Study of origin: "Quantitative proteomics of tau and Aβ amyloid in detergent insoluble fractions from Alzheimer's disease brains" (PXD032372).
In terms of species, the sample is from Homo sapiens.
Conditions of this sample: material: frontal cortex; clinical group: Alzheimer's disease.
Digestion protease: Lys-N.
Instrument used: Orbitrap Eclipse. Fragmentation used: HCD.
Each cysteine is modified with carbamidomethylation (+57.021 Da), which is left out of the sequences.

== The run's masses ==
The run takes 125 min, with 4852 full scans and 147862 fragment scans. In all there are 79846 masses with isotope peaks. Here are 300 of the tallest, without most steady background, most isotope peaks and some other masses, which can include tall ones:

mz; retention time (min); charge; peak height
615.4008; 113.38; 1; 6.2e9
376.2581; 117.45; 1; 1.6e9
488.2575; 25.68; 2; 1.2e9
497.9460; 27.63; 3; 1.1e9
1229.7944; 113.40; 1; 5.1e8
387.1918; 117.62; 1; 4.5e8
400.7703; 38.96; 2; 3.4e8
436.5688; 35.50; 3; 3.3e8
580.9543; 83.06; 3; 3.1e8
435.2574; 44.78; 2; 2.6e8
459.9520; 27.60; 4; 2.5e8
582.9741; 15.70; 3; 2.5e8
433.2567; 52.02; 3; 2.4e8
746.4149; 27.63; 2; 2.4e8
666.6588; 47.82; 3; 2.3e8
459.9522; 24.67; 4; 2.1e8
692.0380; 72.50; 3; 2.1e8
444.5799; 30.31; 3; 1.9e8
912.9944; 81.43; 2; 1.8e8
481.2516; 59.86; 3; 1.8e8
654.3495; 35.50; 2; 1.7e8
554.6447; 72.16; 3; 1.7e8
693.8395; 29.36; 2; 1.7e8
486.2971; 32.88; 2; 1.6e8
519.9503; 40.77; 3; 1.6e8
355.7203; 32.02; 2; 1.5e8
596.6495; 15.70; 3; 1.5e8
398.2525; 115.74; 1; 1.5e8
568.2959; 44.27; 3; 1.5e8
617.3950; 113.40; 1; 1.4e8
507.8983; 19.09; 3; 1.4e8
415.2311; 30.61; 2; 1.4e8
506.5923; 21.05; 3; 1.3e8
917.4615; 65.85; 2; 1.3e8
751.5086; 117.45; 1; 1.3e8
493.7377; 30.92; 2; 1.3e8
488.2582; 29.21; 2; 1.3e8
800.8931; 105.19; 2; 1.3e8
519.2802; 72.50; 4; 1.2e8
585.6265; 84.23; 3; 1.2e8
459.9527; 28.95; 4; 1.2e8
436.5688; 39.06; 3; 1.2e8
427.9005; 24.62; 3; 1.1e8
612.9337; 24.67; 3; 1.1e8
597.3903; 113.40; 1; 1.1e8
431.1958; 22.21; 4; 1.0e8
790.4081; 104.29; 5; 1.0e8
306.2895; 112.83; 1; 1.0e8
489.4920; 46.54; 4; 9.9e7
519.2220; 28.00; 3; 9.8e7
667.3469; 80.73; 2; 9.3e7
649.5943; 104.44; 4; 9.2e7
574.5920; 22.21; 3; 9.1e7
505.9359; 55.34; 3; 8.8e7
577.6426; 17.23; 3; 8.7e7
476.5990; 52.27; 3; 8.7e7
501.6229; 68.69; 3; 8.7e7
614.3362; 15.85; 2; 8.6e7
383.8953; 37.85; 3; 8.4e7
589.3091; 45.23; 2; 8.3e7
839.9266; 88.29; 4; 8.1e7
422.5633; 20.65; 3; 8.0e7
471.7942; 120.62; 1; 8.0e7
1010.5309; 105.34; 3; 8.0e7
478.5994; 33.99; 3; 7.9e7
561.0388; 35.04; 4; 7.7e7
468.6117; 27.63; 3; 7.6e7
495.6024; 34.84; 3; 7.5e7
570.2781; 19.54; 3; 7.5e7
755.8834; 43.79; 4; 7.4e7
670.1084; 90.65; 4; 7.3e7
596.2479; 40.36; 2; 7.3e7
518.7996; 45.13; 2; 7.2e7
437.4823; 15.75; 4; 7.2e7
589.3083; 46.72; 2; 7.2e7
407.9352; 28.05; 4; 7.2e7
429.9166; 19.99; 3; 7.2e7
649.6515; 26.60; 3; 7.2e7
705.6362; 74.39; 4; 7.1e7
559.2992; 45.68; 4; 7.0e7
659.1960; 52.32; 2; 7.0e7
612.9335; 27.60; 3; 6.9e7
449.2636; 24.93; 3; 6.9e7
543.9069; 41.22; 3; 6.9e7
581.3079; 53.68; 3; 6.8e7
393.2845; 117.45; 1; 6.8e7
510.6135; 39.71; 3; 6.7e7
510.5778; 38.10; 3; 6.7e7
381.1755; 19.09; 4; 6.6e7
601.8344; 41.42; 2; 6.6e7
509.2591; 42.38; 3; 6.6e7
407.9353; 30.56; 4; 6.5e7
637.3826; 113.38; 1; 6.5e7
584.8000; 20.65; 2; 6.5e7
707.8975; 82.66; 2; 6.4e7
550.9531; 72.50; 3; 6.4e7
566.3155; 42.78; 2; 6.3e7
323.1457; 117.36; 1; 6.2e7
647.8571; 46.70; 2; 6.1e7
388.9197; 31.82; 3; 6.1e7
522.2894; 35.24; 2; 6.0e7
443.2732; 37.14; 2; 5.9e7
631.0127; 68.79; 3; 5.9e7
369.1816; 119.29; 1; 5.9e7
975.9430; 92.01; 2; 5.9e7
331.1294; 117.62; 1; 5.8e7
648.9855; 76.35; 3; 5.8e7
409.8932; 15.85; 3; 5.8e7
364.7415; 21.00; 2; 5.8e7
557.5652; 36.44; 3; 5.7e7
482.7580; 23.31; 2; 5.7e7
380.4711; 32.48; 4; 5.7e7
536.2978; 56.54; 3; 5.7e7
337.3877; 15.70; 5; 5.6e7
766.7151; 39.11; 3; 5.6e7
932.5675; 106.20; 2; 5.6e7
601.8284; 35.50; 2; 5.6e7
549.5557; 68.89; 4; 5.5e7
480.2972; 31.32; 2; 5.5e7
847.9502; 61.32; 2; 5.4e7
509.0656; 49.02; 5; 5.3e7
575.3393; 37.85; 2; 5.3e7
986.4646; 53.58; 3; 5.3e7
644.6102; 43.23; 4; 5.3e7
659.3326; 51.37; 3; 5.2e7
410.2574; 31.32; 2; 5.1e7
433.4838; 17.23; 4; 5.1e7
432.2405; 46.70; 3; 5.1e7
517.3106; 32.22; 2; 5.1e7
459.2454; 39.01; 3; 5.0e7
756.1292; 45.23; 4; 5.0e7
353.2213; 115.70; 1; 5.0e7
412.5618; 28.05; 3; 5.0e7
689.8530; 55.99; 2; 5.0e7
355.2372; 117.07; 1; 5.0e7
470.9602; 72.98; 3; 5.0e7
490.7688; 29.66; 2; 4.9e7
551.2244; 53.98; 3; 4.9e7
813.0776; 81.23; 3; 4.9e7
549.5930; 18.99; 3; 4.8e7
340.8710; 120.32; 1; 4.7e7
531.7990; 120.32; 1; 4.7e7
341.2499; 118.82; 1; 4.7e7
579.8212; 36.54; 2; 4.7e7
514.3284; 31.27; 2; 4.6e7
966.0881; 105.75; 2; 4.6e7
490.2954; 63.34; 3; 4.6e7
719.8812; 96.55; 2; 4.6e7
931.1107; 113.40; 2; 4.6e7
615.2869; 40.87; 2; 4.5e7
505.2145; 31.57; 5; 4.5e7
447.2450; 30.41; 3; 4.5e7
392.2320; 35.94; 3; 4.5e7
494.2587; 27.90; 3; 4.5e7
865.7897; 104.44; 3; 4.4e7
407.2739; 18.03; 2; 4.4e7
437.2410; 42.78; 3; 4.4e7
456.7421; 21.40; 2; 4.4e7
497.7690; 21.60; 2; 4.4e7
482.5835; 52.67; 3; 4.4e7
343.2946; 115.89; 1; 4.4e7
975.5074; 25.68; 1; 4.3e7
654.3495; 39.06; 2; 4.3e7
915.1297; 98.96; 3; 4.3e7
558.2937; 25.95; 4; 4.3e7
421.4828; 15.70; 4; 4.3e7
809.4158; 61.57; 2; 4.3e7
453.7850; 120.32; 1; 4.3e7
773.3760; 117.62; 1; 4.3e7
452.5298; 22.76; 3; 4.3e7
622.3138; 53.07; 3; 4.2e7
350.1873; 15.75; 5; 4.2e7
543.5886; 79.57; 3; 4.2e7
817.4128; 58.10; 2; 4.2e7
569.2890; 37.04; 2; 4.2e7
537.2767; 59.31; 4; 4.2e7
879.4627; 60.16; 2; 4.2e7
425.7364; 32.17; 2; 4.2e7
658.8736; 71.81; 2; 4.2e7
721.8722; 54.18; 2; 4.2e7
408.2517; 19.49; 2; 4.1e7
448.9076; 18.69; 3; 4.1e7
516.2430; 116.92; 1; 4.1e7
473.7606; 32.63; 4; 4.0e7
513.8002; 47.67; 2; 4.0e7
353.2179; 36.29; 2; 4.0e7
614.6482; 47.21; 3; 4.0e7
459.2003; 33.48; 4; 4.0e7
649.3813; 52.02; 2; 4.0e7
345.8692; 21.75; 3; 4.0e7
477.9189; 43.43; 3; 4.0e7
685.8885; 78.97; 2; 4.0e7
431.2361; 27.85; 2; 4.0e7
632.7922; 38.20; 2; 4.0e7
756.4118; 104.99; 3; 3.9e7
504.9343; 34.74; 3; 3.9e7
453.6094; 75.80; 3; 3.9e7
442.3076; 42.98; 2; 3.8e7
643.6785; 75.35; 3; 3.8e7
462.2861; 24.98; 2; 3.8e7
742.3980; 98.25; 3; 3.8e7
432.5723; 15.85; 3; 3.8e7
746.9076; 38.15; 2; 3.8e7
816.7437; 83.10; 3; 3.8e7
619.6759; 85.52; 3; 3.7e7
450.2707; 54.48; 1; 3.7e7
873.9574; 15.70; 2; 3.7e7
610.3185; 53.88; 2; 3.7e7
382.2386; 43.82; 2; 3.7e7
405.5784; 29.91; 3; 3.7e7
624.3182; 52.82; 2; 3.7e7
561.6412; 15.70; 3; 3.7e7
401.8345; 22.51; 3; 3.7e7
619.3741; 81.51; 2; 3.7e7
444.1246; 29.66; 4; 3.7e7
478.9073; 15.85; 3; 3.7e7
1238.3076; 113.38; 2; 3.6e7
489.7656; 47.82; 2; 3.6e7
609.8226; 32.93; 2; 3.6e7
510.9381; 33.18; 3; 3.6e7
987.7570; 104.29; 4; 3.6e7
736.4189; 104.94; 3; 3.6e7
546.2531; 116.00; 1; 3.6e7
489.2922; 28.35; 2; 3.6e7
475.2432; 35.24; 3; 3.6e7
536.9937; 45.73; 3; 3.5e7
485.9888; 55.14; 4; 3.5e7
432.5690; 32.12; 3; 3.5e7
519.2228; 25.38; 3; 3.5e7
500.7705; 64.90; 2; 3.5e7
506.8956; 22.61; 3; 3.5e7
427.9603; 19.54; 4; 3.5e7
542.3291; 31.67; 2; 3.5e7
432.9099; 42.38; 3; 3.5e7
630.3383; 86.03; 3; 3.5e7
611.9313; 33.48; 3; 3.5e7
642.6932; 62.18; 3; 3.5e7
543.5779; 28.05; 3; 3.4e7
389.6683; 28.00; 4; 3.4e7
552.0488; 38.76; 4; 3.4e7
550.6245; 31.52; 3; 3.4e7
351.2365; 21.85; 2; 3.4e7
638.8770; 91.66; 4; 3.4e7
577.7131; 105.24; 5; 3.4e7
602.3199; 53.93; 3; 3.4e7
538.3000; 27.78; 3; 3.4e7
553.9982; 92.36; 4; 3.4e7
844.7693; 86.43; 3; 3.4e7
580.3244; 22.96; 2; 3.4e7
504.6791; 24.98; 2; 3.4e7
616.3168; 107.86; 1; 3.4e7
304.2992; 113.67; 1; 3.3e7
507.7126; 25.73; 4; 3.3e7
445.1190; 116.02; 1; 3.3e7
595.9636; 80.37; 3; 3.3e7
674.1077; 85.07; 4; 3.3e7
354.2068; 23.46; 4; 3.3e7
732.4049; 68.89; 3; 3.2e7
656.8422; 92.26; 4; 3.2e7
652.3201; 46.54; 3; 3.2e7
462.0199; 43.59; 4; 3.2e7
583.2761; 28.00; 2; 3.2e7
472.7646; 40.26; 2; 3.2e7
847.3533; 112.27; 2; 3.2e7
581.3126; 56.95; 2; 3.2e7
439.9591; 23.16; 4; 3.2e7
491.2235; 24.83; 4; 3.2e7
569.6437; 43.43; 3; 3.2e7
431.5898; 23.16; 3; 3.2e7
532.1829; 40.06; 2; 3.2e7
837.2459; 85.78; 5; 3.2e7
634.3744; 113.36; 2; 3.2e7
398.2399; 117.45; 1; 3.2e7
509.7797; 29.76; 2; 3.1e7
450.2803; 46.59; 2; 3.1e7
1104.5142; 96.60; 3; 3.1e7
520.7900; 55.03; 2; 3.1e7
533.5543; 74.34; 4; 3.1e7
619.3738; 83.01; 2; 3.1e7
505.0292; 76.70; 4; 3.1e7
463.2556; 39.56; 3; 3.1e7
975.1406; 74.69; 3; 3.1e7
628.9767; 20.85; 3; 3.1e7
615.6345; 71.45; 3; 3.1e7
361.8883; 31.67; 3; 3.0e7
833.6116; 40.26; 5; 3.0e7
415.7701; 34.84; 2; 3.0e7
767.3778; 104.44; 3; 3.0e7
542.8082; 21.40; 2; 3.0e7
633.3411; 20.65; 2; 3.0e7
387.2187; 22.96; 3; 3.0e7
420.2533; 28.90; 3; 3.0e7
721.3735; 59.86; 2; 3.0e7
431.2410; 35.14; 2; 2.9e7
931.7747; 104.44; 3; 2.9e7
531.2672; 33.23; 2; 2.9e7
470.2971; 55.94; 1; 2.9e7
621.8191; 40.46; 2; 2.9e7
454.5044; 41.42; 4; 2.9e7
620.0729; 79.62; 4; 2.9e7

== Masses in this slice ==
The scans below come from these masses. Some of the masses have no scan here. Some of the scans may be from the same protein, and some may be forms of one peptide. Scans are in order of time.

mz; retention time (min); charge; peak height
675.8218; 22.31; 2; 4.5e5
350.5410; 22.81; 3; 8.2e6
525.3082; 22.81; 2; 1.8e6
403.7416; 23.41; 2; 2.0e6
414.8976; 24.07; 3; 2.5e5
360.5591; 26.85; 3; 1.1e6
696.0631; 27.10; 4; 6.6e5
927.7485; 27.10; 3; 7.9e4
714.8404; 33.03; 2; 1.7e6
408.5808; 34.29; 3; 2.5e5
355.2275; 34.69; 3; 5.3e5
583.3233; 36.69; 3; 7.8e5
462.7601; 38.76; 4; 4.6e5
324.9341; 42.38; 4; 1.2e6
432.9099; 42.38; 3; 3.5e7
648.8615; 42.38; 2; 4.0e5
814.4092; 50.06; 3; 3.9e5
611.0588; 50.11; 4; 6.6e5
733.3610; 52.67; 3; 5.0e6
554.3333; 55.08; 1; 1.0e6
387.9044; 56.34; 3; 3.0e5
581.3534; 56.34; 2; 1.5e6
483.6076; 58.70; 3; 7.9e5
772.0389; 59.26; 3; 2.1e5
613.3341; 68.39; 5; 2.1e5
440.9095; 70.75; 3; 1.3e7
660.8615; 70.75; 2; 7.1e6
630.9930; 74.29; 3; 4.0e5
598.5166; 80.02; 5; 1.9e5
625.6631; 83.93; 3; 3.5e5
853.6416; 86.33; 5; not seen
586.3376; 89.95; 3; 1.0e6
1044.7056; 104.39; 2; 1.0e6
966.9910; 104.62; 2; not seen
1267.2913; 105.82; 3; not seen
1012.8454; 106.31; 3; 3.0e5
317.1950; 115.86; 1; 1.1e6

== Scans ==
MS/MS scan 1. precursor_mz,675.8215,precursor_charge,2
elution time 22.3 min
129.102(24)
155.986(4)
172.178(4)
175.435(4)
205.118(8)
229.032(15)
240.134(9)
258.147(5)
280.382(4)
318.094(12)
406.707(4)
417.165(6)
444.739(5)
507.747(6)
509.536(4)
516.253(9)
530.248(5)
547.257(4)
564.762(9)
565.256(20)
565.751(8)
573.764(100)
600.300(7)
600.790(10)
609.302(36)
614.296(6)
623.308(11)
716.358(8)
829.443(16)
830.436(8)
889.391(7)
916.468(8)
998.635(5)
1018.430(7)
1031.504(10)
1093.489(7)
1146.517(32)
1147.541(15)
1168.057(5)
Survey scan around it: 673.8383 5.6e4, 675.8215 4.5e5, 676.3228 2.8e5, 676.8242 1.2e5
Ions assigned: 205.118 y2 +VS; 1093.489 y10; 547.257 y10++; 258.147 b2 +KE; 716.358 b6; 829.443 b7 +L; 916.468 b8 +S; 1031.504 b9 +D; 516.253 b9++; 1146.517 b10 +D; 573.764 b10++; 623.308 b11++ +V; 417.165 y4-H2O; 240.134 b2-H2O; 406.707 b7-NH3++; 507.747 b9-NH3++; 564.762 b10-H2O++; 565.256 b10-NH3++; 614.296 b11-H2O++; 318.094 internal SDD
Candidates, best first:
1. KESKDQLSDDVS | 99%
From: Secretogranin-2 (SCG2, P13521)

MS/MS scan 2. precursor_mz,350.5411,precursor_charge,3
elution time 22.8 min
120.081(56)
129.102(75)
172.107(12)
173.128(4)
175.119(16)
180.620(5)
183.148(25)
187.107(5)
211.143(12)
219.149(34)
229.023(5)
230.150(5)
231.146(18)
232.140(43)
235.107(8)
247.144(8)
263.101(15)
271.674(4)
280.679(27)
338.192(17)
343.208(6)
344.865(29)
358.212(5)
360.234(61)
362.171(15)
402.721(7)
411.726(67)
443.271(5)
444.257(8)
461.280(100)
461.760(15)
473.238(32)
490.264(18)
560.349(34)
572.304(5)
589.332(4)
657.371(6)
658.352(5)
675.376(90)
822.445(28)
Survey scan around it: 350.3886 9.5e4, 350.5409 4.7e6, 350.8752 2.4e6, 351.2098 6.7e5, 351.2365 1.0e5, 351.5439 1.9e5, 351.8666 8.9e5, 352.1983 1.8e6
Ions assigned: 175.119 y1 +R; 232.140 y2 +G; 360.234 y3 +K; 180.620 y3++; 461.280 y4 +T; 231.146 y4++; 560.349 y5 +V; 280.679 y5++; 675.376 y6 +D; 338.192 y6++; 822.445 y7 +F; 411.726 y7++; 490.264 b4; 589.332 b5 +V; 343.208 y3-NH3; 172.107 y3-NH3++; 443.271 y4-H2O; 444.257 y4-NH3; 271.674 y5-H2O++; 657.371 y6-H2O; 658.352 y6-NH3; 402.721 y7-H2O++; 211.143 b2-NH3; 358.212 b3-NH3; 473.238 b4-NH3; 572.304 b5-NH3; 344.865 precursor-NH3+++; 219.149 internal VF-CO; 230.150 internal TK; 235.107 internal FD-CO; 247.144 internal VF; 263.101 internal FD; 362.171 internal VFD; 120.081 imm F
Candidates, best first:
1. KVFDVTKGR | 99%
From: Membrane-associated progesterone receptor component 1 (PGRMC1, O00264)

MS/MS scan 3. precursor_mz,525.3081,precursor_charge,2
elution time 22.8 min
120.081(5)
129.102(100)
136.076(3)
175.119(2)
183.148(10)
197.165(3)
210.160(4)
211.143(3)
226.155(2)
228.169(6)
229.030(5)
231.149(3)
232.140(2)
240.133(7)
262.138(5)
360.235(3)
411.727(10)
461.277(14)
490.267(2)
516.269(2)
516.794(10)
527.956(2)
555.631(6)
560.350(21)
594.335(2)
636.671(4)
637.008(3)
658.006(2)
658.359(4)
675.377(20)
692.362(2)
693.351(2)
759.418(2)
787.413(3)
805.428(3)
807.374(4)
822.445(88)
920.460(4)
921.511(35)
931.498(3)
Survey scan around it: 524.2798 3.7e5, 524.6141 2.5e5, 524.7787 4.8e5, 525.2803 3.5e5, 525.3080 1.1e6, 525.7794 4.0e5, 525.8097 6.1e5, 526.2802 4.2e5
The same neutral mass as scan 2, in a different charge state and at about the same time. The peaks in common include that scan's y1, y2, y3, y4, y5, y6, y7 and y7++.
Ions assigned: 175.119 y1 +R; 232.140 y2 +G; 360.235 y3 +K; 461.277 y4 +T; 560.350 y5 +V; 675.377 y6 +D; 822.445 y7 +F; 411.727 y7++; 921.511 y8 +V; 228.169 b2 +KV; 490.267 b4 +FD; 210.160 b2-H2O; 211.143 b2-NH3; 516.794 precursor-NH3++; 120.081 imm F
Candidates, best first:
1. KVFDVTKGR | 99%
From: Membrane-associated progesterone receptor component 1 (PGRMC1, O00264)

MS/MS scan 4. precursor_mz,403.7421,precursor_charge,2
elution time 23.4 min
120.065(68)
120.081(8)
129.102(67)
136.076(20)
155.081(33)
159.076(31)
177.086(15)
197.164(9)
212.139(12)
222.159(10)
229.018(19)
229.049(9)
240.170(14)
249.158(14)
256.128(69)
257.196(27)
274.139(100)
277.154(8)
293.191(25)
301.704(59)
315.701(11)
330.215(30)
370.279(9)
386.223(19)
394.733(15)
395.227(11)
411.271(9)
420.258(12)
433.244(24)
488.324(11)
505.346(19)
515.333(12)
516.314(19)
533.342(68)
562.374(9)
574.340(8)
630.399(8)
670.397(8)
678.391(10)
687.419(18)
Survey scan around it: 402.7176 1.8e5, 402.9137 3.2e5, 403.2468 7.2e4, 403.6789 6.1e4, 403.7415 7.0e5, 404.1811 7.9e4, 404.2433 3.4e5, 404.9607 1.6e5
Ions assigned: 120.065 y1 +T; 177.086 y2 +G; 274.139 y3 +P; 257.196 b2 +KK; 420.258 b3 +Y; 533.342 b4 +I; 630.399 b5 +P; 315.701 b5++; 687.419 b6 +G; 159.076 y2-H2O; 256.128 y3-H2O; 240.170 b2-NH3; 515.333 b4-H2O; 516.314 b4-NH3; 670.397 b6-NH3; 505.346 a4; 394.733 precursor-H2O++; 395.227 precursor-NH3++; 155.081 internal PG; 249.158 internal YI-CO; 277.154 internal YI; 136.076 imm Y
Candidates, best first:
1. KKYIPGT | 99%
From: Cytochrome c (CYCS, P99999)

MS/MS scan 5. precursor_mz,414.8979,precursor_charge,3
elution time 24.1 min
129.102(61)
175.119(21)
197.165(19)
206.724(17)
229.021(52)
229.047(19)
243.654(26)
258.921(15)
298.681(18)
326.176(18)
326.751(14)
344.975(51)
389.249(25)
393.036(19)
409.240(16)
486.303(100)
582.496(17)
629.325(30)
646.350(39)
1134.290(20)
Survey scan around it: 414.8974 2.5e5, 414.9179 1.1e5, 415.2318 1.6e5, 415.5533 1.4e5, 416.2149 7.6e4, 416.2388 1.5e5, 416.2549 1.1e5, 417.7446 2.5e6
Ions assigned: 175.119 y1 +R; 389.249 y3 +TI; 486.303 y4 +P; 243.654 y4++; 629.325 b6; 298.681 y5-H2O++
Candidates, best first:
1. KQLSGDQPTIR | 90%
From: Calcineurin B homologous protein 3 (TESC, Q96BS2)

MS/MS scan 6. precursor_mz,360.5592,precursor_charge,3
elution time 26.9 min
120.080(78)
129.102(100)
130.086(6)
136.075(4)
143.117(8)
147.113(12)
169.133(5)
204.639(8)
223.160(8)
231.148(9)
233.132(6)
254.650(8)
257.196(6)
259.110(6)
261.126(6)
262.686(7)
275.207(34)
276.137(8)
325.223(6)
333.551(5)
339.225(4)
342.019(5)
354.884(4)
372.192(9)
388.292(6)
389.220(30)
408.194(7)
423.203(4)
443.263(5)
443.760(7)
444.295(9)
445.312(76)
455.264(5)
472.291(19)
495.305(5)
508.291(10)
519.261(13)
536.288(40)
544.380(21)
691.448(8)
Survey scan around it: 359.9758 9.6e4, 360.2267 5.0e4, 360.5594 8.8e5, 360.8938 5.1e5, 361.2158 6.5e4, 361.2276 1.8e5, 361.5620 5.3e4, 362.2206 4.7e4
Ions assigned: 147.113 y1 +K; 275.207 y2 +K; 388.292 y3 +I; 445.312 y4 +G; 223.160 y4++; 544.380 y5 +V; 691.448 y6 +F; 276.137 b2 +KM[Oxidation]; 389.220 b3 +I; 536.288 b4 +F; 129.102 y1-H2O; 130.086 y1-NH3; 257.196 y2-H2O; 259.110 b2-NH3; 325.223 b3-CH4SO; 372.192 b3-NH3; 472.291 b4-CH4SO; 519.261 b4-NH3; 508.291 a4; 339.225 precursor-CH4SO+++; 354.884 precursor-NH3+++; 233.132 internal M[Oxidation]I-CO; 261.126 internal M[Oxidation]I; 408.194 internal M[Oxidation]IF; 120.080 imm F
Candidates, best first:
1. KM[Oxidation]IFVGIKK | 99%
From: Cytochrome c (CYCS, P99999)

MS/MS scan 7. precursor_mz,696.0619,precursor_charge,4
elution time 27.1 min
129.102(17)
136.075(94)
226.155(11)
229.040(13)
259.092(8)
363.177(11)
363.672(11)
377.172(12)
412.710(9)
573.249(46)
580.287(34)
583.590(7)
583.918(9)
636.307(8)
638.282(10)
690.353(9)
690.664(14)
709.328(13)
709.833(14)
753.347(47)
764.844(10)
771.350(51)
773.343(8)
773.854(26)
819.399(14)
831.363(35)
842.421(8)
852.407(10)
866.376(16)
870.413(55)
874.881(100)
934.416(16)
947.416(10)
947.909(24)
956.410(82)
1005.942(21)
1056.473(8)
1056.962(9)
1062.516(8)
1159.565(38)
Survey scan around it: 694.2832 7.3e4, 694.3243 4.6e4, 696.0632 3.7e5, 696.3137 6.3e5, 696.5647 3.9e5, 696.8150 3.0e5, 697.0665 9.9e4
Ions assigned: 690.353 y6; 819.399 y7 +E; 934.416 y8 +D; 1062.516 y9 +K; 1159.565 y10 +P; 580.287 y10++; 709.328 y12++ +EE; 773.854 y13++ +E; 831.363 y14++ +D; 874.881 y15++ +S; 583.590 y15+++; 956.410 y16++ +Y; 1005.942 y17++ +V; 1056.473 y18++ +T; 573.249 b5; 771.350 b7 +PT; 870.413 b8 +V; 764.844 y13-H2O++; 866.376 y15-NH3++; 947.416 y16-H2O++; 947.909 y16-NH3++; 753.347 b7-H2O; 377.172 b7-H2O++; 852.407 b8-H2O; 842.421 a8; 226.155 internal PK; 259.092 internal EE; 136.075 imm Y; 709.833 y12++ isotope
Candidates, best first:
1. KEGEEPTVYSDEEEPKDESARKND | 99%
From: Membrane-associated progesterone receptor component 1 (PGRMC1, O00264)

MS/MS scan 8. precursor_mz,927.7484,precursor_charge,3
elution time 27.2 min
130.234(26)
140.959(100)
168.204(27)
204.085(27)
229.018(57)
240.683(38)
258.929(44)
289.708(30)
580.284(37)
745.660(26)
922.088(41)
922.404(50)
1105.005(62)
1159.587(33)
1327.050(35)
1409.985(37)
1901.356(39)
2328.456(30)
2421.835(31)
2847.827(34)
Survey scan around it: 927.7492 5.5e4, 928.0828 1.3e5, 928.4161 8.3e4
Ions assigned: 1159.587 y10; 580.284 y10++; 1105.005 y19++; 1327.050 y23++; 922.088 precursor-NH3+++
Candidates, best first:
1. KEGEEPTVYSDEEEPKDESARKND | 60%
From: Membrane-associated progesterone receptor component 1 (PGRMC1, O00264), if the peptide is right

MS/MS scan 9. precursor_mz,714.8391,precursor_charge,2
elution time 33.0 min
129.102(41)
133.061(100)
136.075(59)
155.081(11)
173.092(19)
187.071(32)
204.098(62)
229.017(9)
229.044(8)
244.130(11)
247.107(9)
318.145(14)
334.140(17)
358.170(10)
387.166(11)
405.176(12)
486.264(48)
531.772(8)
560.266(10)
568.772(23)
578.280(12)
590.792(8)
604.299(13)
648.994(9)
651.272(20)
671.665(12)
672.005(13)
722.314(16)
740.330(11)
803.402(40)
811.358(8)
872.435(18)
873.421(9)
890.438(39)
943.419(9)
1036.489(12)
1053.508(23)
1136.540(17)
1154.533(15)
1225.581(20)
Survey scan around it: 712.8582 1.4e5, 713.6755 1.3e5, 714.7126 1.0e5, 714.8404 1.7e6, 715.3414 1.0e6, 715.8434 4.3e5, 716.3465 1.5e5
Ions assigned: 133.061 y1 +N; 204.098 y2 +A; 943.419 y9; 486.264 b5; 803.402 b8 +PGY; 890.438 b9 +S; 1053.508 b10 +Y; 1154.533 b11 +T; 1225.581 b12 +A; 187.071 y2-NH3; 358.170 y4-H2O; 872.435 b9-H2O; 873.421 b9-NH3; 1036.489 b10-NH3; 1136.540 b11-H2O; 568.772 b11-H2O++; 604.299 b12-H2O++; 155.081 internal PG; 173.092 internal TA; 244.130 internal TAA; 318.145 internal PGY; 405.176 internal PGYS; 136.075 imm Y
Candidates, best first:
1. KTGQAPGYSYTAAN | 99%
From: Cytochrome c (CYCS, P99999)

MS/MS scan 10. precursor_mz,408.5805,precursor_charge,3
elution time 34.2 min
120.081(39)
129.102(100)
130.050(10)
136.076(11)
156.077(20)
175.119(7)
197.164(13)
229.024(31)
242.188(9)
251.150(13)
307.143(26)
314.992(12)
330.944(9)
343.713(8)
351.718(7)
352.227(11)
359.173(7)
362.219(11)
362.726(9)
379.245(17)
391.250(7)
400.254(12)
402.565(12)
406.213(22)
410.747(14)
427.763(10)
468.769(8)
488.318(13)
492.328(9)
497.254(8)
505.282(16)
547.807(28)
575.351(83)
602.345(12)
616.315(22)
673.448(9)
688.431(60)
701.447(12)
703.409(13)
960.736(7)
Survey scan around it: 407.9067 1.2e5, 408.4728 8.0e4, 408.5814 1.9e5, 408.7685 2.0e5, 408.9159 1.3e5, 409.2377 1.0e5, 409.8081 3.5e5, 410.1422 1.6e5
Ions assigned: 307.143 y2 +CK; 406.213 y3 +V; 505.282 y4 +V; 242.188 b2 +KL; 379.245 b3 +H; 492.328 b4 +I; 129.102 y1-H2O; 616.315 y5-NH3; 362.219 b3-NH3; 701.447 b6-H2O; 351.718 b6-NH3++; 359.173 internal VVC
Candidates, best first:
1. KLHIVQVVCK | 99%
From: Chloride intracellular channel protein 1 (CLIC1, O00299)

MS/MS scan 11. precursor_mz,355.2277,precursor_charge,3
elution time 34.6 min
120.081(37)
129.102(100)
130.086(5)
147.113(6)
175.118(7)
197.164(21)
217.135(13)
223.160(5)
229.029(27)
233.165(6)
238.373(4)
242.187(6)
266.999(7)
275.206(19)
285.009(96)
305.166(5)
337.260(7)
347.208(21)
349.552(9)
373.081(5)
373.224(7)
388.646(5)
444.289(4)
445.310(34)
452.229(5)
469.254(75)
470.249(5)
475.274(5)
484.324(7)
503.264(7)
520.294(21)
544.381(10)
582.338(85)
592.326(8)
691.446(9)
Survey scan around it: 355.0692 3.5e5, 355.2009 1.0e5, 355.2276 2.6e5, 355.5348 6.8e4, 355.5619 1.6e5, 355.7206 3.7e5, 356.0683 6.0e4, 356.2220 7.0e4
Compared with scan 6, the neutral mass is about 15.99 Da lighter. The peaks in common include scan 6's y1, y2, y4, y4++, y5 and y6. Moved by the same mass: that scan's b3 to 373.224, b4 to 520.294.
Ions assigned: 147.113 y1 +K; 275.206 y2 +K; 445.310 y4 +GI; 223.160 y4++; 544.381 y5 +V; 691.446 y6 +F; 373.224 b3 +KMI; 520.294 b4 +F; 129.102 y1-H2O; 130.086 y1-NH3; 503.264 b4-NH3; 349.552 precursor-NH3+++; 120.081 imm F
Candidates, best first:
1. KMIFVGIKK | 99%
From: Cytochrome c (CYCS, P99999)

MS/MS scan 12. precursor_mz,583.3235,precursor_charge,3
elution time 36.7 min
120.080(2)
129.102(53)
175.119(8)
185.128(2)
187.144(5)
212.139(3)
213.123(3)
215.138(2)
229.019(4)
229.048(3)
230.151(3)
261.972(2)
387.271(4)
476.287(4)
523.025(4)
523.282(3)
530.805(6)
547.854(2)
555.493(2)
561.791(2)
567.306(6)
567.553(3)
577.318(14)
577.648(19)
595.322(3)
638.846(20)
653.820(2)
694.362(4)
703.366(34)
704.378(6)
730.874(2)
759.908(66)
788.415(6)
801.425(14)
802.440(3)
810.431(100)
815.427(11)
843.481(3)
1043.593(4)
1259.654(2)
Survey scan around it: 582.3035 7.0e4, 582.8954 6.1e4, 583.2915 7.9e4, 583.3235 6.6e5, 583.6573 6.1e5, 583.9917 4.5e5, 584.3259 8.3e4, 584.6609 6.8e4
Ions assigned: 175.119 y1 +R; 387.271 y3 +VL; 530.805 y9++; 595.322 y10++ +E; 638.846 y11++ +S; 703.366 y12++ +E; 759.908 y13++ +I; 810.431 y14++ +T; 230.151 b2 +KT; 730.874 b13++; 1043.593 y9-NH3; 1259.654 y11-NH3; 694.362 y12-H2O++; 801.425 y14-H2O++; 212.139 b2-H2O; 213.123 b2-NH3; 577.318 precursor-H2O+++; 577.648 precursor-NH3+++; 187.144 internal TI-CO; 215.138 internal TI
Candidates, best first:
1. KTIESETVRTSEVLR | 99%
From: Mitochondrial import inner membrane translocase subunit TIM44 (TIMM44, O43615)

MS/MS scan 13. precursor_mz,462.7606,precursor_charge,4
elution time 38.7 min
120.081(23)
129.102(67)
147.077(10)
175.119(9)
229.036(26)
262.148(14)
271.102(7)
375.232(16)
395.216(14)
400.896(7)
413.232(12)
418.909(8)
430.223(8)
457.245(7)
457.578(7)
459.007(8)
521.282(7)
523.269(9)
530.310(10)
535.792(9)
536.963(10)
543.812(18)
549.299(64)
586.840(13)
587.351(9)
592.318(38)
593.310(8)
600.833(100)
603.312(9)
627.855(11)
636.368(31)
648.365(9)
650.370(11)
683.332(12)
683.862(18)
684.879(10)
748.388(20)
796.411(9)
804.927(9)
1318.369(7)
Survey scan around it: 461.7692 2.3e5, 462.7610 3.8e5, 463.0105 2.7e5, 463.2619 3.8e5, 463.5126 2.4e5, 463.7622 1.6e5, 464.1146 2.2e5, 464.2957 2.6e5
Ions assigned: 175.119 y1 +R; 262.148 y2 +S; 375.232 y3 +I; 549.299 y5 +SS; 648.365 y6 +V; 543.812 b9++; 600.833 b10++ +N; 400.896 b10+++; 650.370 b11++ +V; 592.318 b10-NH3++; 684.879 b12-H2O++; 120.081 imm F
Candidates, best first:
1. KERAQRFGLNVSSISR | 90%
From: SAP domain-containing ribonucleoprotein (SARNP, P82979)

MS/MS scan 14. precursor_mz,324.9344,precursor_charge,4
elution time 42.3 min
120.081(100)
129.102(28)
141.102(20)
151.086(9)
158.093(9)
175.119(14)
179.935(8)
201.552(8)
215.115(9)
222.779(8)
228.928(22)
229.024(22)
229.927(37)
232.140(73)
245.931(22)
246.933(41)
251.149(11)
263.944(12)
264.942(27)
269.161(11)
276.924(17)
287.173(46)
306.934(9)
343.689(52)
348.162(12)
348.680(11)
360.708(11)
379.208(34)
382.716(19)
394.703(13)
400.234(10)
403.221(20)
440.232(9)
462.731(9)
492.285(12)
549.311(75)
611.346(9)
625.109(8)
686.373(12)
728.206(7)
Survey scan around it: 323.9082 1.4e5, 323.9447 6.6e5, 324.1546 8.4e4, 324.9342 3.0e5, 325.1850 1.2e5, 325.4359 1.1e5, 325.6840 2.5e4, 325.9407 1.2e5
Ions assigned: 175.119 y1 +R; 232.140 y2 +G; 379.208 y3 +F; 492.285 y4 +L; 549.311 y5 +G; 686.373 y6 +H; 343.689 y6++; 400.234 y7++ +L; 287.173 b3 +KTG; 611.346 b6 +PNL; 403.221 b8++ +HG; 158.093 y1-NH3; 215.115 y2-NH3; 269.161 b3-H2O; 394.703 b8-NH3++; 251.149 internal LH; 120.081 imm F
Candidates, best first:
1. KTGPNLHGLFGR | 99%
From: Cytochrome c (CYCS, P99999)

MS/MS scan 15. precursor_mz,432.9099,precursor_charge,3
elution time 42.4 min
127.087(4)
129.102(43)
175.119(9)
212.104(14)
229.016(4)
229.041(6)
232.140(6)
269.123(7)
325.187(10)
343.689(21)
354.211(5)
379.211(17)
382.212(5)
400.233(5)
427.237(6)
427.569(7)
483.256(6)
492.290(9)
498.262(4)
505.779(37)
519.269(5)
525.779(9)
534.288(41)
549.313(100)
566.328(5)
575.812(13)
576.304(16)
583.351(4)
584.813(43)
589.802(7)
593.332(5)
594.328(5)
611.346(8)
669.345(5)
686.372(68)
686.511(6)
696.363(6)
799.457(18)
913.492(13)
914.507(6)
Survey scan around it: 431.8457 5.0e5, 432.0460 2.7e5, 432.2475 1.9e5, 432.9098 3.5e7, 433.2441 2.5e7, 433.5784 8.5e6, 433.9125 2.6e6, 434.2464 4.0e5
Same neutral mass as scan 14, in a different charge state and at about the same time. Shared peaks include scan 14's y1, y2, y3, y4, y5, y6, y6++ and y7++.
Ions assigned: 175.119 y1 +R; 232.140 y2 +G; 379.211 y3 +F; 492.290 y4 +L; 549.313 y5 +G; 686.372 y6 +H; 343.689 y6++; 799.457 y7 +L; 400.233 y7++; 913.492 y8 +N; 505.779 y9++ +P; 534.288 y10++ +G; 584.813 y11++ +T; 498.262 b5; 611.346 b6 +L; 669.345 y6-NH3; 525.779 y10-NH3++; 575.812 y11-H2O++; 576.304 y11-NH3++; 593.332 b6-H2O; 594.328 b6-NH3; 583.351 a6; 427.237 precursor-NH3+++; 212.104 internal PN; 269.123 internal GPN; 325.187 internal PNL; 519.269 internal PNLHG; 427.569 precursor-NH3+++ isotope
Candidates, best first:
1. KTGPNLHGLFGR | 99%
From: Cytochrome c (CYCS, P99999)

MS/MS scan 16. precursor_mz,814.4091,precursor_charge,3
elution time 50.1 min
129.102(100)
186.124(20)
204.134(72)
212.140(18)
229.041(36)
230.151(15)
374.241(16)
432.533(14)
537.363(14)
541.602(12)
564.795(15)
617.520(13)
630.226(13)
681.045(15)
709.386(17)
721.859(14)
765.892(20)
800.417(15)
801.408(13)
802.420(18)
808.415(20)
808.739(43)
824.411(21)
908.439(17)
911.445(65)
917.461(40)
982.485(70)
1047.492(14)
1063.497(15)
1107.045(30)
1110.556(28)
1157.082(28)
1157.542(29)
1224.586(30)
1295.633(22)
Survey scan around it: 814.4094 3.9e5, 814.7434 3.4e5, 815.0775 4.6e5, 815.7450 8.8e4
Ions assigned: 204.134 y2 +GK; 374.241 y4 +GI; 709.386 y7 +TFS; 824.411 y8 +D; 911.445 y9 +S; 982.485 y10 +A; 1110.556 y11 +Q; 1224.586 y12 +N; 1295.633 y13 +A; 1157.082 y22++; 230.151 b2 +KT; 802.420 b7; 917.461 b8 +D; 765.892 b14++; 129.102 y1-H2O; 186.124 y2-H2O; 1047.492 y20-NH3++; 212.140 b2-H2O; 564.795 b10-H2O++; 721.859 b13-NH3++; 800.417 b15-H2O++; 908.439 b17-H2O++; 808.415 precursor-H2O+++; 808.739 precursor-NH3+++
Candidates, best first:
1. KTTQETIDKTANQASDTFSGIGK | 99%
From: Adipogenesis regulatory factor (ADIRF, Q15847)

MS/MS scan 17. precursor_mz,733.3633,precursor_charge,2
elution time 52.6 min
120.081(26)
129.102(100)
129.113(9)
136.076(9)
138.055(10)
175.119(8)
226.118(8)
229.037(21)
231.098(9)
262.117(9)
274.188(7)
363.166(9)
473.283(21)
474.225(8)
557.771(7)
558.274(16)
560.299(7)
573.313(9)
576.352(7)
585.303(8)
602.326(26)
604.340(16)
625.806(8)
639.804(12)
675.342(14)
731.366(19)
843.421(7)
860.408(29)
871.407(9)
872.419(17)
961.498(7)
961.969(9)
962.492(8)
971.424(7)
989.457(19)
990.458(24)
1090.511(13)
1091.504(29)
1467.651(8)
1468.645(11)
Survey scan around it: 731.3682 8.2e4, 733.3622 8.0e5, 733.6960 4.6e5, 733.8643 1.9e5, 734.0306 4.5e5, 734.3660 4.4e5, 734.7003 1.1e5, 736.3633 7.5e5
Ions assigned: none
Candidates, best first: not identified
Seems to contain ions of: KTFNIKNDFTEEEEAQVR (3+, m/z 733.36): 175.119 y1; 274.188 y2; 473.283 y4; 602.326 y5; 731.366 y6; 860.408 y7; 989.457 y8

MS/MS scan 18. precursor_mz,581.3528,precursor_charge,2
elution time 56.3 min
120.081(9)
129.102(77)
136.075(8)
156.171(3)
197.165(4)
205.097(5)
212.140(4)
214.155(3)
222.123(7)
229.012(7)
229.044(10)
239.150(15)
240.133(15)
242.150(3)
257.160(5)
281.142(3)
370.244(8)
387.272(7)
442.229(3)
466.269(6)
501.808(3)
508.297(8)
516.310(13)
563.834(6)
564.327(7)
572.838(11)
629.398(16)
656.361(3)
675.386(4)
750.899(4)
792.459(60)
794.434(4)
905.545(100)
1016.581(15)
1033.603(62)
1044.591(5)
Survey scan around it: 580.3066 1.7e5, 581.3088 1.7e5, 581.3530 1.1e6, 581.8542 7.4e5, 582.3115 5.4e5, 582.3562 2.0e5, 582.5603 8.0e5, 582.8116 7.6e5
Ions assigned: 387.272 y3 +RVL; 516.310 y4 +E; 629.398 y5 +L; 792.459 y6 +Y; 905.545 y7 +L; 1033.603 y8 +Q; 257.160 b2 +KQ; 370.244 b3 +L; 466.269 b7++; 1016.581 y8-NH3; 508.297 y8-H2O++; 239.150 b2-H2O; 240.133 b2-NH3; 572.838 precursor-NH3++; 214.155 internal QL-CO; 242.150 internal QL; 136.075 imm Y
Candidates, best first:
1. KQLYLERVL | 99%
From: Actin-related protein 2 (ACTR2, P61160)

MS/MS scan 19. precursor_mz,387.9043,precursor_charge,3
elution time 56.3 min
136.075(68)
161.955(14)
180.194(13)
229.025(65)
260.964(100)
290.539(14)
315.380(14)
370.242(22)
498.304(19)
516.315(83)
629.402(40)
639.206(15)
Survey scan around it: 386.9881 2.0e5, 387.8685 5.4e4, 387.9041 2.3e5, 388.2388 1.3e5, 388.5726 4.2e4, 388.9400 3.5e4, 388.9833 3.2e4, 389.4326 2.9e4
The same neutral mass as scan 18, in a different charge state and at about the same time. Shared peaks include that scan's b3, y4 and y5.
Ions assigned: 516.315 y4; 629.402 y5 +L; 370.242 b3 +KQL; 498.304 y4-H2O; 136.075 imm Y
Candidates, best first:
1. KQLYLERVL | 90%
From: Actin-related protein 2 (ACTR2, P61160)

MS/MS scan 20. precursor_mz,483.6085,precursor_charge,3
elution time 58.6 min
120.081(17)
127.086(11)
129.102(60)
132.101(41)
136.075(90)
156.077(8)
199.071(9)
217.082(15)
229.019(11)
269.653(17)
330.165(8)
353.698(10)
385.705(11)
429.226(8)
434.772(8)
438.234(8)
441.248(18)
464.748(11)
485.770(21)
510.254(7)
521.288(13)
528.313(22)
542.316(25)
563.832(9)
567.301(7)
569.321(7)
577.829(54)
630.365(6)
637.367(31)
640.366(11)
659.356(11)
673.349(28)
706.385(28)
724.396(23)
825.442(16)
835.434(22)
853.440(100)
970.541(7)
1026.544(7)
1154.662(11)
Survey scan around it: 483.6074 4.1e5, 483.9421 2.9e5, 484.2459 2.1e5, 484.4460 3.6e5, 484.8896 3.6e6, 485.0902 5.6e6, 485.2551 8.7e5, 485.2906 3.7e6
Ions assigned: 132.101 y1 +L; 129.102 b2++ +KK; 429.226 b7++; 970.541 b8 +L; 485.770 b8++; 542.316 b9++ +I; 1154.662 b10 +A; 577.829 b10++; 659.356 b11++ +Y; 569.321 b10-NH3++; 136.075 imm Y
Candidates, best first:
1. KKEERADLIAYL | 99%
From: Cytochrome c (CYCS, P99999)

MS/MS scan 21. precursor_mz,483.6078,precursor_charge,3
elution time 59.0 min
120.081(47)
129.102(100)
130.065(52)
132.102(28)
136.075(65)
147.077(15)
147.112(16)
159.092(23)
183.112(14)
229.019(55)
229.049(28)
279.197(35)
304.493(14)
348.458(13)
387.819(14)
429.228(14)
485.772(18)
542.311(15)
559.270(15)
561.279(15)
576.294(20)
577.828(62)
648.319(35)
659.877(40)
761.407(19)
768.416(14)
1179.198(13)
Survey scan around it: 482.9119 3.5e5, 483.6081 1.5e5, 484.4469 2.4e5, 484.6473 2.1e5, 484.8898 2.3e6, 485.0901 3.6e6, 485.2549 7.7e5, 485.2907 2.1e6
The same precursor as scan 20 and at about the same time. Shared peaks include that scan's b2++, b7++, b8++, b9++, b10++ and y1.
Ions assigned: 132.102 y1 +L; 129.102 b2++ +KK; 429.228 b7++; 485.772 b8++ +L; 542.311 b9++ +I; 577.828 b10++ +A; 136.075 imm Y
Candidates, best first:
1. KKEERADLIAYL | 99%
From: Cytochrome c (CYCS, P99999)

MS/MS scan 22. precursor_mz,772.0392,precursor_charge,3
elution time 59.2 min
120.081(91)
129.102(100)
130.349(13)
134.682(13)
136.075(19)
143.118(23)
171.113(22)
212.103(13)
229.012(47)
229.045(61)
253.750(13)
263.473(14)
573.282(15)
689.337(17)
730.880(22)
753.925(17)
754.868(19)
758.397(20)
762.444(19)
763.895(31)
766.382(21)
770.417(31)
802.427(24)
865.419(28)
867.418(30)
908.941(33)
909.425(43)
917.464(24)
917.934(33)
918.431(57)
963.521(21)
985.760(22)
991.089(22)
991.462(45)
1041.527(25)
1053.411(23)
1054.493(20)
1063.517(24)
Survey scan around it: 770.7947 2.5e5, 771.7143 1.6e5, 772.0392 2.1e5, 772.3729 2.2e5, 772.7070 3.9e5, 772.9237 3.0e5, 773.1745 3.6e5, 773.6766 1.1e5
Ions assigned: 689.337 b6; 802.427 b7 +I; 917.464 b8 +D; 766.382 b14++; 867.418 b16++ +SD; 917.934 b17++ +T; 991.462 b18++ +F; 1063.517 b20++ +SG; 171.113 y2-H2O; 908.941 b17-H2O++; 909.425 b17-NH3++; 1054.493 b20-H2O++; 120.081 imm F; 918.431 b17++ isotope
Candidates, best first:
1. KTTQETIDKTAN[Deamidated]QASDTFSGIG | 65%
2. KTTQETIDKTANQ[Deamidated]ASDTFSGIG | 15%
Same sequence; the site is what is uncertain.
From: Adipogenesis regulatory factor (ADIRF, Q15847), if the peptide is right

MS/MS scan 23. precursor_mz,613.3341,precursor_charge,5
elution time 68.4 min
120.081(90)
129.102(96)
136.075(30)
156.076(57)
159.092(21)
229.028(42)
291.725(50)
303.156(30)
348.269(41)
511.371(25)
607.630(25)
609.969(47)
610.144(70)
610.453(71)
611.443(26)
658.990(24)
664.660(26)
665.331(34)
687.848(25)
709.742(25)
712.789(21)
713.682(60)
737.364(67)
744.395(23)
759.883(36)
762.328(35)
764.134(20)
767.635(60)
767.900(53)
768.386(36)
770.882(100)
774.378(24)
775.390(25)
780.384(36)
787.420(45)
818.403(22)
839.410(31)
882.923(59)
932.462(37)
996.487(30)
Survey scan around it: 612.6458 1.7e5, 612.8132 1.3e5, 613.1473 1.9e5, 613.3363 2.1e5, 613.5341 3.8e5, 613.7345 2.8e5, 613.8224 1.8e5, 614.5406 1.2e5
Ions assigned: 787.420 y7; 770.882 y13++; 839.410 y14++ +H; 882.923 y15++ +S; 932.462 y16++ +V; 996.487 y17++ +Q; 664.660 y17+++; 713.682 y18+++ +F; 737.364 y19+++ +A; 780.384 y20+++ +E; 511.371 b4; 120.081 imm F
Candidates, best first:
1. KRLLVLEAFQVSHPCRQPDTPTELRA selected as M+1 | 90%
From: Maleylacetoacetate isomerase (GSTZ1, O43708)

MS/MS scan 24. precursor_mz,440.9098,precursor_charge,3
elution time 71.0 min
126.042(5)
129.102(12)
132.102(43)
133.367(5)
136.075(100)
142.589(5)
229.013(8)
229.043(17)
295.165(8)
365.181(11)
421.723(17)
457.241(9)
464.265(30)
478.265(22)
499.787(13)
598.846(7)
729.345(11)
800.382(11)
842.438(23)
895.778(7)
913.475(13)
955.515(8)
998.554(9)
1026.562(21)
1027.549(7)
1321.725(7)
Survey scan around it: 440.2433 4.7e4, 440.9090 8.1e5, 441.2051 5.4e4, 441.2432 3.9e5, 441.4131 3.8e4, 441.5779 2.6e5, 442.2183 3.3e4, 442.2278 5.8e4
Compared with scan 21, the neutral mass is about 128.09 Da lighter. The peaks in common include scan 21's y1. Moved by the same mass, divided by the ion's charge: that scan's b7++ to 365.181 (b6++ here), b8++ to 421.723 (b7++ here), b9++ to 478.265 (b8++ here).
Ions assigned: 132.102 y1 +L; 295.165 y2 +Y; 729.345 b6; 365.181 b6++; 842.438 b7 +L; 421.723 b7++; 955.515 b8 +I; 478.265 b8++; 1026.562 b9 +A; 136.075 imm Y
Candidates, best first:
1. KEERADLIAYL | 99%
From: Cytochrome c (CYCS, P99999)

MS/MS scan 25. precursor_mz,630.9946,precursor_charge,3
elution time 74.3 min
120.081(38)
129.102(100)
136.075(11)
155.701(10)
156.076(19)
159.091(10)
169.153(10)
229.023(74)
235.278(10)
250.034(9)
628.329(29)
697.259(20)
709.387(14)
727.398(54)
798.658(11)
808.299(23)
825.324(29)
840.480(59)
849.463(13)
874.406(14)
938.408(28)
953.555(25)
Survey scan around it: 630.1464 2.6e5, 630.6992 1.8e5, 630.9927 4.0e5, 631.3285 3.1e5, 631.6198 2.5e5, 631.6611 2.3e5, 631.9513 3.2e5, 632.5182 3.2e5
Ions assigned: 697.259 y5; 825.324 y6 +Q; 938.408 y7 +L; 628.329 b6; 727.398 b7 +V; 840.480 b8 +L; 953.555 b9 +L; 129.102 y1-H2O; 808.299 y6-NH3; 874.406 y7-CH4SO; 709.387 b7-H2O
Candidates, best first:
1. KSDPSIVLLLQCDM[Oxidation]QK | 90%
From: Hippocalcin-like protein 4 (HPCAL4, Q9UM19)

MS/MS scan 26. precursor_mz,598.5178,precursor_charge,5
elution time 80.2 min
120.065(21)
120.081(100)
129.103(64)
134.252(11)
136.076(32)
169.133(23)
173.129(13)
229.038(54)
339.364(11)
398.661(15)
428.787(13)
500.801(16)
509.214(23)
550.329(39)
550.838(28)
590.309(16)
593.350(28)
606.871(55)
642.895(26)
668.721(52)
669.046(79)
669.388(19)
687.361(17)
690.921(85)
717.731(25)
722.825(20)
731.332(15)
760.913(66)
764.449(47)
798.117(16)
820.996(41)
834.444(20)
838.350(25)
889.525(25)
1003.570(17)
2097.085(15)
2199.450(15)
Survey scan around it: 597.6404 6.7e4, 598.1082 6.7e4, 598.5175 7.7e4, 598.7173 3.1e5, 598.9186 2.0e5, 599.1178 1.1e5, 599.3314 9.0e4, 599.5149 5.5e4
Ions assigned: 120.065 y1 +T; 500.801 y9++; 550.329 y10++ +V; 606.871 y11++ +L; 690.921 y13++ +PA; 764.449 y14++ +F; 820.996 y15++ +I; 889.525 y16++ +H; 593.350 y16+++; 668.721 y18+++ +PE; 717.731 y19+++ +F; 509.214 b4; 838.350 b8; 731.332 b13++; 722.825 b13-NH3++; 120.081 imm F; 136.076 imm Y
Candidates, best first:
1. KCGYAGSNFPEHIFPALVGRPIIRSTT | 90%
From: Actin-related protein 2 (ACTR2, P61160)

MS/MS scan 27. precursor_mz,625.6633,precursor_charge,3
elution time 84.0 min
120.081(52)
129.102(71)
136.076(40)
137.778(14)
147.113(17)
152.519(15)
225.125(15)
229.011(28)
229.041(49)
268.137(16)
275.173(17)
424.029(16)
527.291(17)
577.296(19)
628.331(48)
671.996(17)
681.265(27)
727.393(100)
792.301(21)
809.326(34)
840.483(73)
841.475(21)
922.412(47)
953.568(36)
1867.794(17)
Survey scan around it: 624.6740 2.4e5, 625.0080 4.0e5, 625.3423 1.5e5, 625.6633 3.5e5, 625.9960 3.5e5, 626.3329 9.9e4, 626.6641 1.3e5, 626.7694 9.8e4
Relative to scan 25, the neutral mass is about 15.99 Da lighter. Shared peaks include scan 25's b6, b7, b8 and b9. Shifted by that mass: that scan's y5 to 681.265, y6 to 809.326, y7 to 922.412.
Ions assigned: 147.113 y1 +K; 275.173 y2 +Q; 681.265 y5 +CDM; 809.326 y6 +Q; 922.412 y7 +L; 628.331 b6; 727.393 b7 +V; 840.483 b8 +L; 953.568 b9 +L; 129.102 y1-H2O; 792.301 y6-NH3
Candidates, best first:
1. KSDPSIVLLLQCDMQK | 99%
From: Hippocalcin-like protein 4 (HPCAL4, Q9UM19)

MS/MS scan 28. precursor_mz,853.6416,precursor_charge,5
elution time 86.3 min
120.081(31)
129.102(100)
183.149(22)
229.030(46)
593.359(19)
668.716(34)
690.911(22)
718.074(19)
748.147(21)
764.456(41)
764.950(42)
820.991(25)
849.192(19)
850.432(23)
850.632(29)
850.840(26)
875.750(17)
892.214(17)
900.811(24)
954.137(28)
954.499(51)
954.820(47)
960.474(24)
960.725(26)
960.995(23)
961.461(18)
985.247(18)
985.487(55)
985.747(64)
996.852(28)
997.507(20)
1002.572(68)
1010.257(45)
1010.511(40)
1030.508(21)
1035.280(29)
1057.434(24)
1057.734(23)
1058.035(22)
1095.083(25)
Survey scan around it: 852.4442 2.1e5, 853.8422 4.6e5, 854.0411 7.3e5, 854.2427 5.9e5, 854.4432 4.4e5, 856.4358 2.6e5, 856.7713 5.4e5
Compared with scan 26, the neutral mass is about 1275.62 Da heavier. Shared peaks include scan 26's y13++, y14++, y15++, y16+++ and y18+++.
Ions assigned: 690.911 y13++; 764.456 y14++ +F; 820.991 y15++ +I; 593.359 y16+++ +H; 1002.572 y18++ +PE; 668.716 y18+++; 900.811 y25+++; 996.852 y27+++ +KC; 1030.508 b10; 120.081 imm F
Candidates, best first:
1. KVVVCDNGTGFVKCGYAGSNFPEHIFPALVGRPIIRSTT | 60%
From: Actin-related protein 2 (ACTR2, P61160), if the peptide is right

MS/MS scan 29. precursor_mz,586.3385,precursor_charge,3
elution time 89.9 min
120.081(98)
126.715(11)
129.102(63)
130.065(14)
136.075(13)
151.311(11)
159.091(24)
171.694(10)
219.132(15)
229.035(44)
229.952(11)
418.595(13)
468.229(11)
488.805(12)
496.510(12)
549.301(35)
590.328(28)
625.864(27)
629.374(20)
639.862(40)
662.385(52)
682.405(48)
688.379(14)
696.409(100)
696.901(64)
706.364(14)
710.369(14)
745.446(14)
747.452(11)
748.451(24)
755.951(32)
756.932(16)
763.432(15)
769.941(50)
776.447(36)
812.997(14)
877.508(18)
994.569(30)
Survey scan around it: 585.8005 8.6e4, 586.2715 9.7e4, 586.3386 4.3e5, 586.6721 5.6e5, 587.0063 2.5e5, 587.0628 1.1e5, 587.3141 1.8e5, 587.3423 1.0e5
Ions assigned: 219.132 y2 +LS; 994.569 y8; 549.301 b5; 662.385 b6 +L; 763.432 b7 +T; 590.328 b10++ +PYR; 639.862 b11++ +V; 696.409 b12++ +I; 769.941 b13++ +F; 629.374 internal PYRVI; 776.447 internal PYRVIF; 120.081 imm F; 136.075 imm Y
Candidates, best first:
1. KGTVYLTPYRVIFLS | 99%
From: WW domain-binding protein 2 (WBP2, Q969T9)

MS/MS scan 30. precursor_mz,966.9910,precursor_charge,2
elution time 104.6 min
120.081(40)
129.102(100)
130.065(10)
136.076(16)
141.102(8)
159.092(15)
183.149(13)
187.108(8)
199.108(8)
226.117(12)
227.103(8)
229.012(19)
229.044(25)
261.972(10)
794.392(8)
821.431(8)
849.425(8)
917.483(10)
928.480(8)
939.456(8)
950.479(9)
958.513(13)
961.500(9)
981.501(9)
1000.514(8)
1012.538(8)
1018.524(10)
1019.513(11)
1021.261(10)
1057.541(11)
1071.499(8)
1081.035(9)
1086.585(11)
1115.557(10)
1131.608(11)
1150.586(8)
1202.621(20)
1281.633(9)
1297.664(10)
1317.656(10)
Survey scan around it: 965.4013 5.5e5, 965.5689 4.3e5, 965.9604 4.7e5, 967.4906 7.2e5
Ions assigned: 917.483 b8; 1018.524 b9 +T; 1131.608 b10 +L; 1202.621 b11 +A; 1317.656 b12 +D; 1000.514 b9-H2O; 120.081 imm F
Candidates, best first:
1. KFLDGNELTLADCNLLP | 90%
From: Chloride intracellular channel protein 1 (CLIC1, O00299)

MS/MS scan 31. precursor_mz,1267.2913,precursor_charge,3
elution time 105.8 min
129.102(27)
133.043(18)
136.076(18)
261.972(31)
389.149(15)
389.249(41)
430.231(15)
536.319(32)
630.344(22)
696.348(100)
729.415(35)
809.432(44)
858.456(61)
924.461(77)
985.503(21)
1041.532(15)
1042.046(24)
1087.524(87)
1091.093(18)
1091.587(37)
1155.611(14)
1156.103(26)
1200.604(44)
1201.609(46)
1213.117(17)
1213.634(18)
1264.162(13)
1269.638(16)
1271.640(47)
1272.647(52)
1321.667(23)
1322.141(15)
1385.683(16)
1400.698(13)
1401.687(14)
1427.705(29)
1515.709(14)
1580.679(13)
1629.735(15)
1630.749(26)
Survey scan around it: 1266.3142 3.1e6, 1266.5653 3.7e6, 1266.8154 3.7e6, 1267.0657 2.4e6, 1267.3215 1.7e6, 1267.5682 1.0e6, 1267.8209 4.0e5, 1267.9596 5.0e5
Ions assigned: none
Candidates, best first: none found

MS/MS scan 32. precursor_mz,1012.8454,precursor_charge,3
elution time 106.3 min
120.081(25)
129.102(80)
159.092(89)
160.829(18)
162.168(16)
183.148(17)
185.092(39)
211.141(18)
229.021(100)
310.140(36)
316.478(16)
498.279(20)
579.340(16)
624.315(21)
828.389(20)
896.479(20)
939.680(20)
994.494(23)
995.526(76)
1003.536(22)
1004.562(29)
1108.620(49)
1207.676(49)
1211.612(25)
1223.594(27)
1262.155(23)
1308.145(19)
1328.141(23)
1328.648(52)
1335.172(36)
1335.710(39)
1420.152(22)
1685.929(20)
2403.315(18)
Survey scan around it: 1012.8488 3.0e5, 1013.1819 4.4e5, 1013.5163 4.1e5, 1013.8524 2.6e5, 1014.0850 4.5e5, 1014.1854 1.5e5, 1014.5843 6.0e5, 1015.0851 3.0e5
Ions assigned: 624.315 y4; 994.494 y7 +QEL; 995.526 b9; 498.279 b9++; 1108.620 b10 +L; 1207.676 b11 +V; 1335.172 b23++; 1262.155 b22-H2O++; 120.081 imm F; 159.092 imm W
Candidates, best first:
1. KLAPEVLEDLVQNTEFSEQELKQWY | 90%
From: Hippocalcin-like protein 4 (HPCAL4, Q9UM19)

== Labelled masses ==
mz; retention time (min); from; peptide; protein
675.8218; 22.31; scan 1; KESKDQLSDDVS; SCG2
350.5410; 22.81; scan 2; KVFDVTKGR; PGRMC1
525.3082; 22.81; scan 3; KVFDVTKGR; PGRMC1
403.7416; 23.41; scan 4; KKYIPGT; CYCS
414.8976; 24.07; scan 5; KQLSGDQPTIR; TESC
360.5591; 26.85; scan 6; KM[Oxidation]IFVGIKK; CYCS
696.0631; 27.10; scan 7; KEGEEPTVYSDEEEPKDESARKND; PGRMC1
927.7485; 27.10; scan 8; KEGEEPTVYSDEEEPKDESARKND (uncertain); PGRMC1, if the peptide is right
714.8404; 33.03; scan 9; KTGQAPGYSYTAAN; CYCS
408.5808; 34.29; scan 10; KLHIVQVVCK; CLIC1
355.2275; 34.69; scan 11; KMIFVGIKK; CYCS
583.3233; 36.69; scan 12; KTIESETVRTSEVLR; TIMM44
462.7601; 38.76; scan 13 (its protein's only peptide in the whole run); KERAQRFGLNVSSISR; SARNP (rests on one peptide)
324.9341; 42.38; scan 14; KTGPNLHGLFGR; CYCS
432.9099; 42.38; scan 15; KTGPNLHGLFGR; CYCS
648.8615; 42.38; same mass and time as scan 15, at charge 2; KTGPNLHGLFGR; CYCS
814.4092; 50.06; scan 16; KTTQETIDKTANQASDTFSGIGK; ADIRF
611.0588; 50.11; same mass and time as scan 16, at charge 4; KTTQETIDKTANQASDTFSGIGK; ADIRF
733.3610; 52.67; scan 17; unlabelled; -
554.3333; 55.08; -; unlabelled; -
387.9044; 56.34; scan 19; KQLYLERVL; ACTR2
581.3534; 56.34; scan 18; KQLYLERVL; ACTR2
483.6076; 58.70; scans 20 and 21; KKEERADLIAYL; CYCS
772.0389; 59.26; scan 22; KTTQETIDKTAN[Deamidated]QASDTFSGIG (uncertain); ADIRF, if the peptide is right
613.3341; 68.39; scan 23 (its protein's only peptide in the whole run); KRLLVLEAFQVSHPCRQPDTPTELRA selected as M+1; GSTZ1 (rests on one peptide)
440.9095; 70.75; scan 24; KEERADLIAYL; CYCS
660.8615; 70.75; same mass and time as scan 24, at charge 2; KEERADLIAYL; CYCS
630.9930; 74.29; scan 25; KSDPSIVLLLQCDM[Oxidation]QK; HPCAL4
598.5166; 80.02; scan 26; KCGYAGSNFPEHIFPALVGRPIIRSTT; ACTR2
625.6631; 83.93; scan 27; KSDPSIVLLLQCDMQK; HPCAL4
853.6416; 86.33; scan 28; KVVVCDNGTGFVKCGYAGSNFPEHIFPALVGRPIIRSTT (uncertain); ACTR2, if the peptide is right
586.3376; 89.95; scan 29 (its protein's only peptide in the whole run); KGTVYLTPYRVIFLS; WBP2 (rests on one peptide)
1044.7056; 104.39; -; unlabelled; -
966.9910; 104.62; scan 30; KFLDGNELTLADCNLLP; CLIC1
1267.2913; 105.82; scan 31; unlabelled; -
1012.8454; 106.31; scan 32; KLAPEVLEDLVQNTEFSEQELKQWY; HPCAL4
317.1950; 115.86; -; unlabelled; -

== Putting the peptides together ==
- Scans 2, 3 and 7: 2 peptides of Membrane-associated progesterone receptor component 1 (PGRMC1, O00264). These scans cover residues 96-104 and 172-195 of its 195 residues. Scan 8 may belong here too.
- Scans 4, 6, 9, 11, 14, 15, 20, 21 and 24: 6 peptides of Cytochrome c (CYCS, P99999). These scans cover residues 28-53 and 73-99 of its 105 residues.
- Scans 10 and 30: 2 peptides of Chloride intracellular channel protein 1 (CLIC1, O00299). These scans cover residues 166-192 of its 241 residues.
- Scans 18, 19 and 26: 2 peptides of Actin-related protein 2 (ACTR2, P61160). These scans cover residues 19-45 and 322-330 of its 394 residues. Scan 28 may belong here too.
- Scans 25, 27 and 32: 2 peptides of Hippocalcin-like protein 4 (HPCAL4, Q9UM19). These scans cover residues 7-31 and 176-191 of its 191 residues.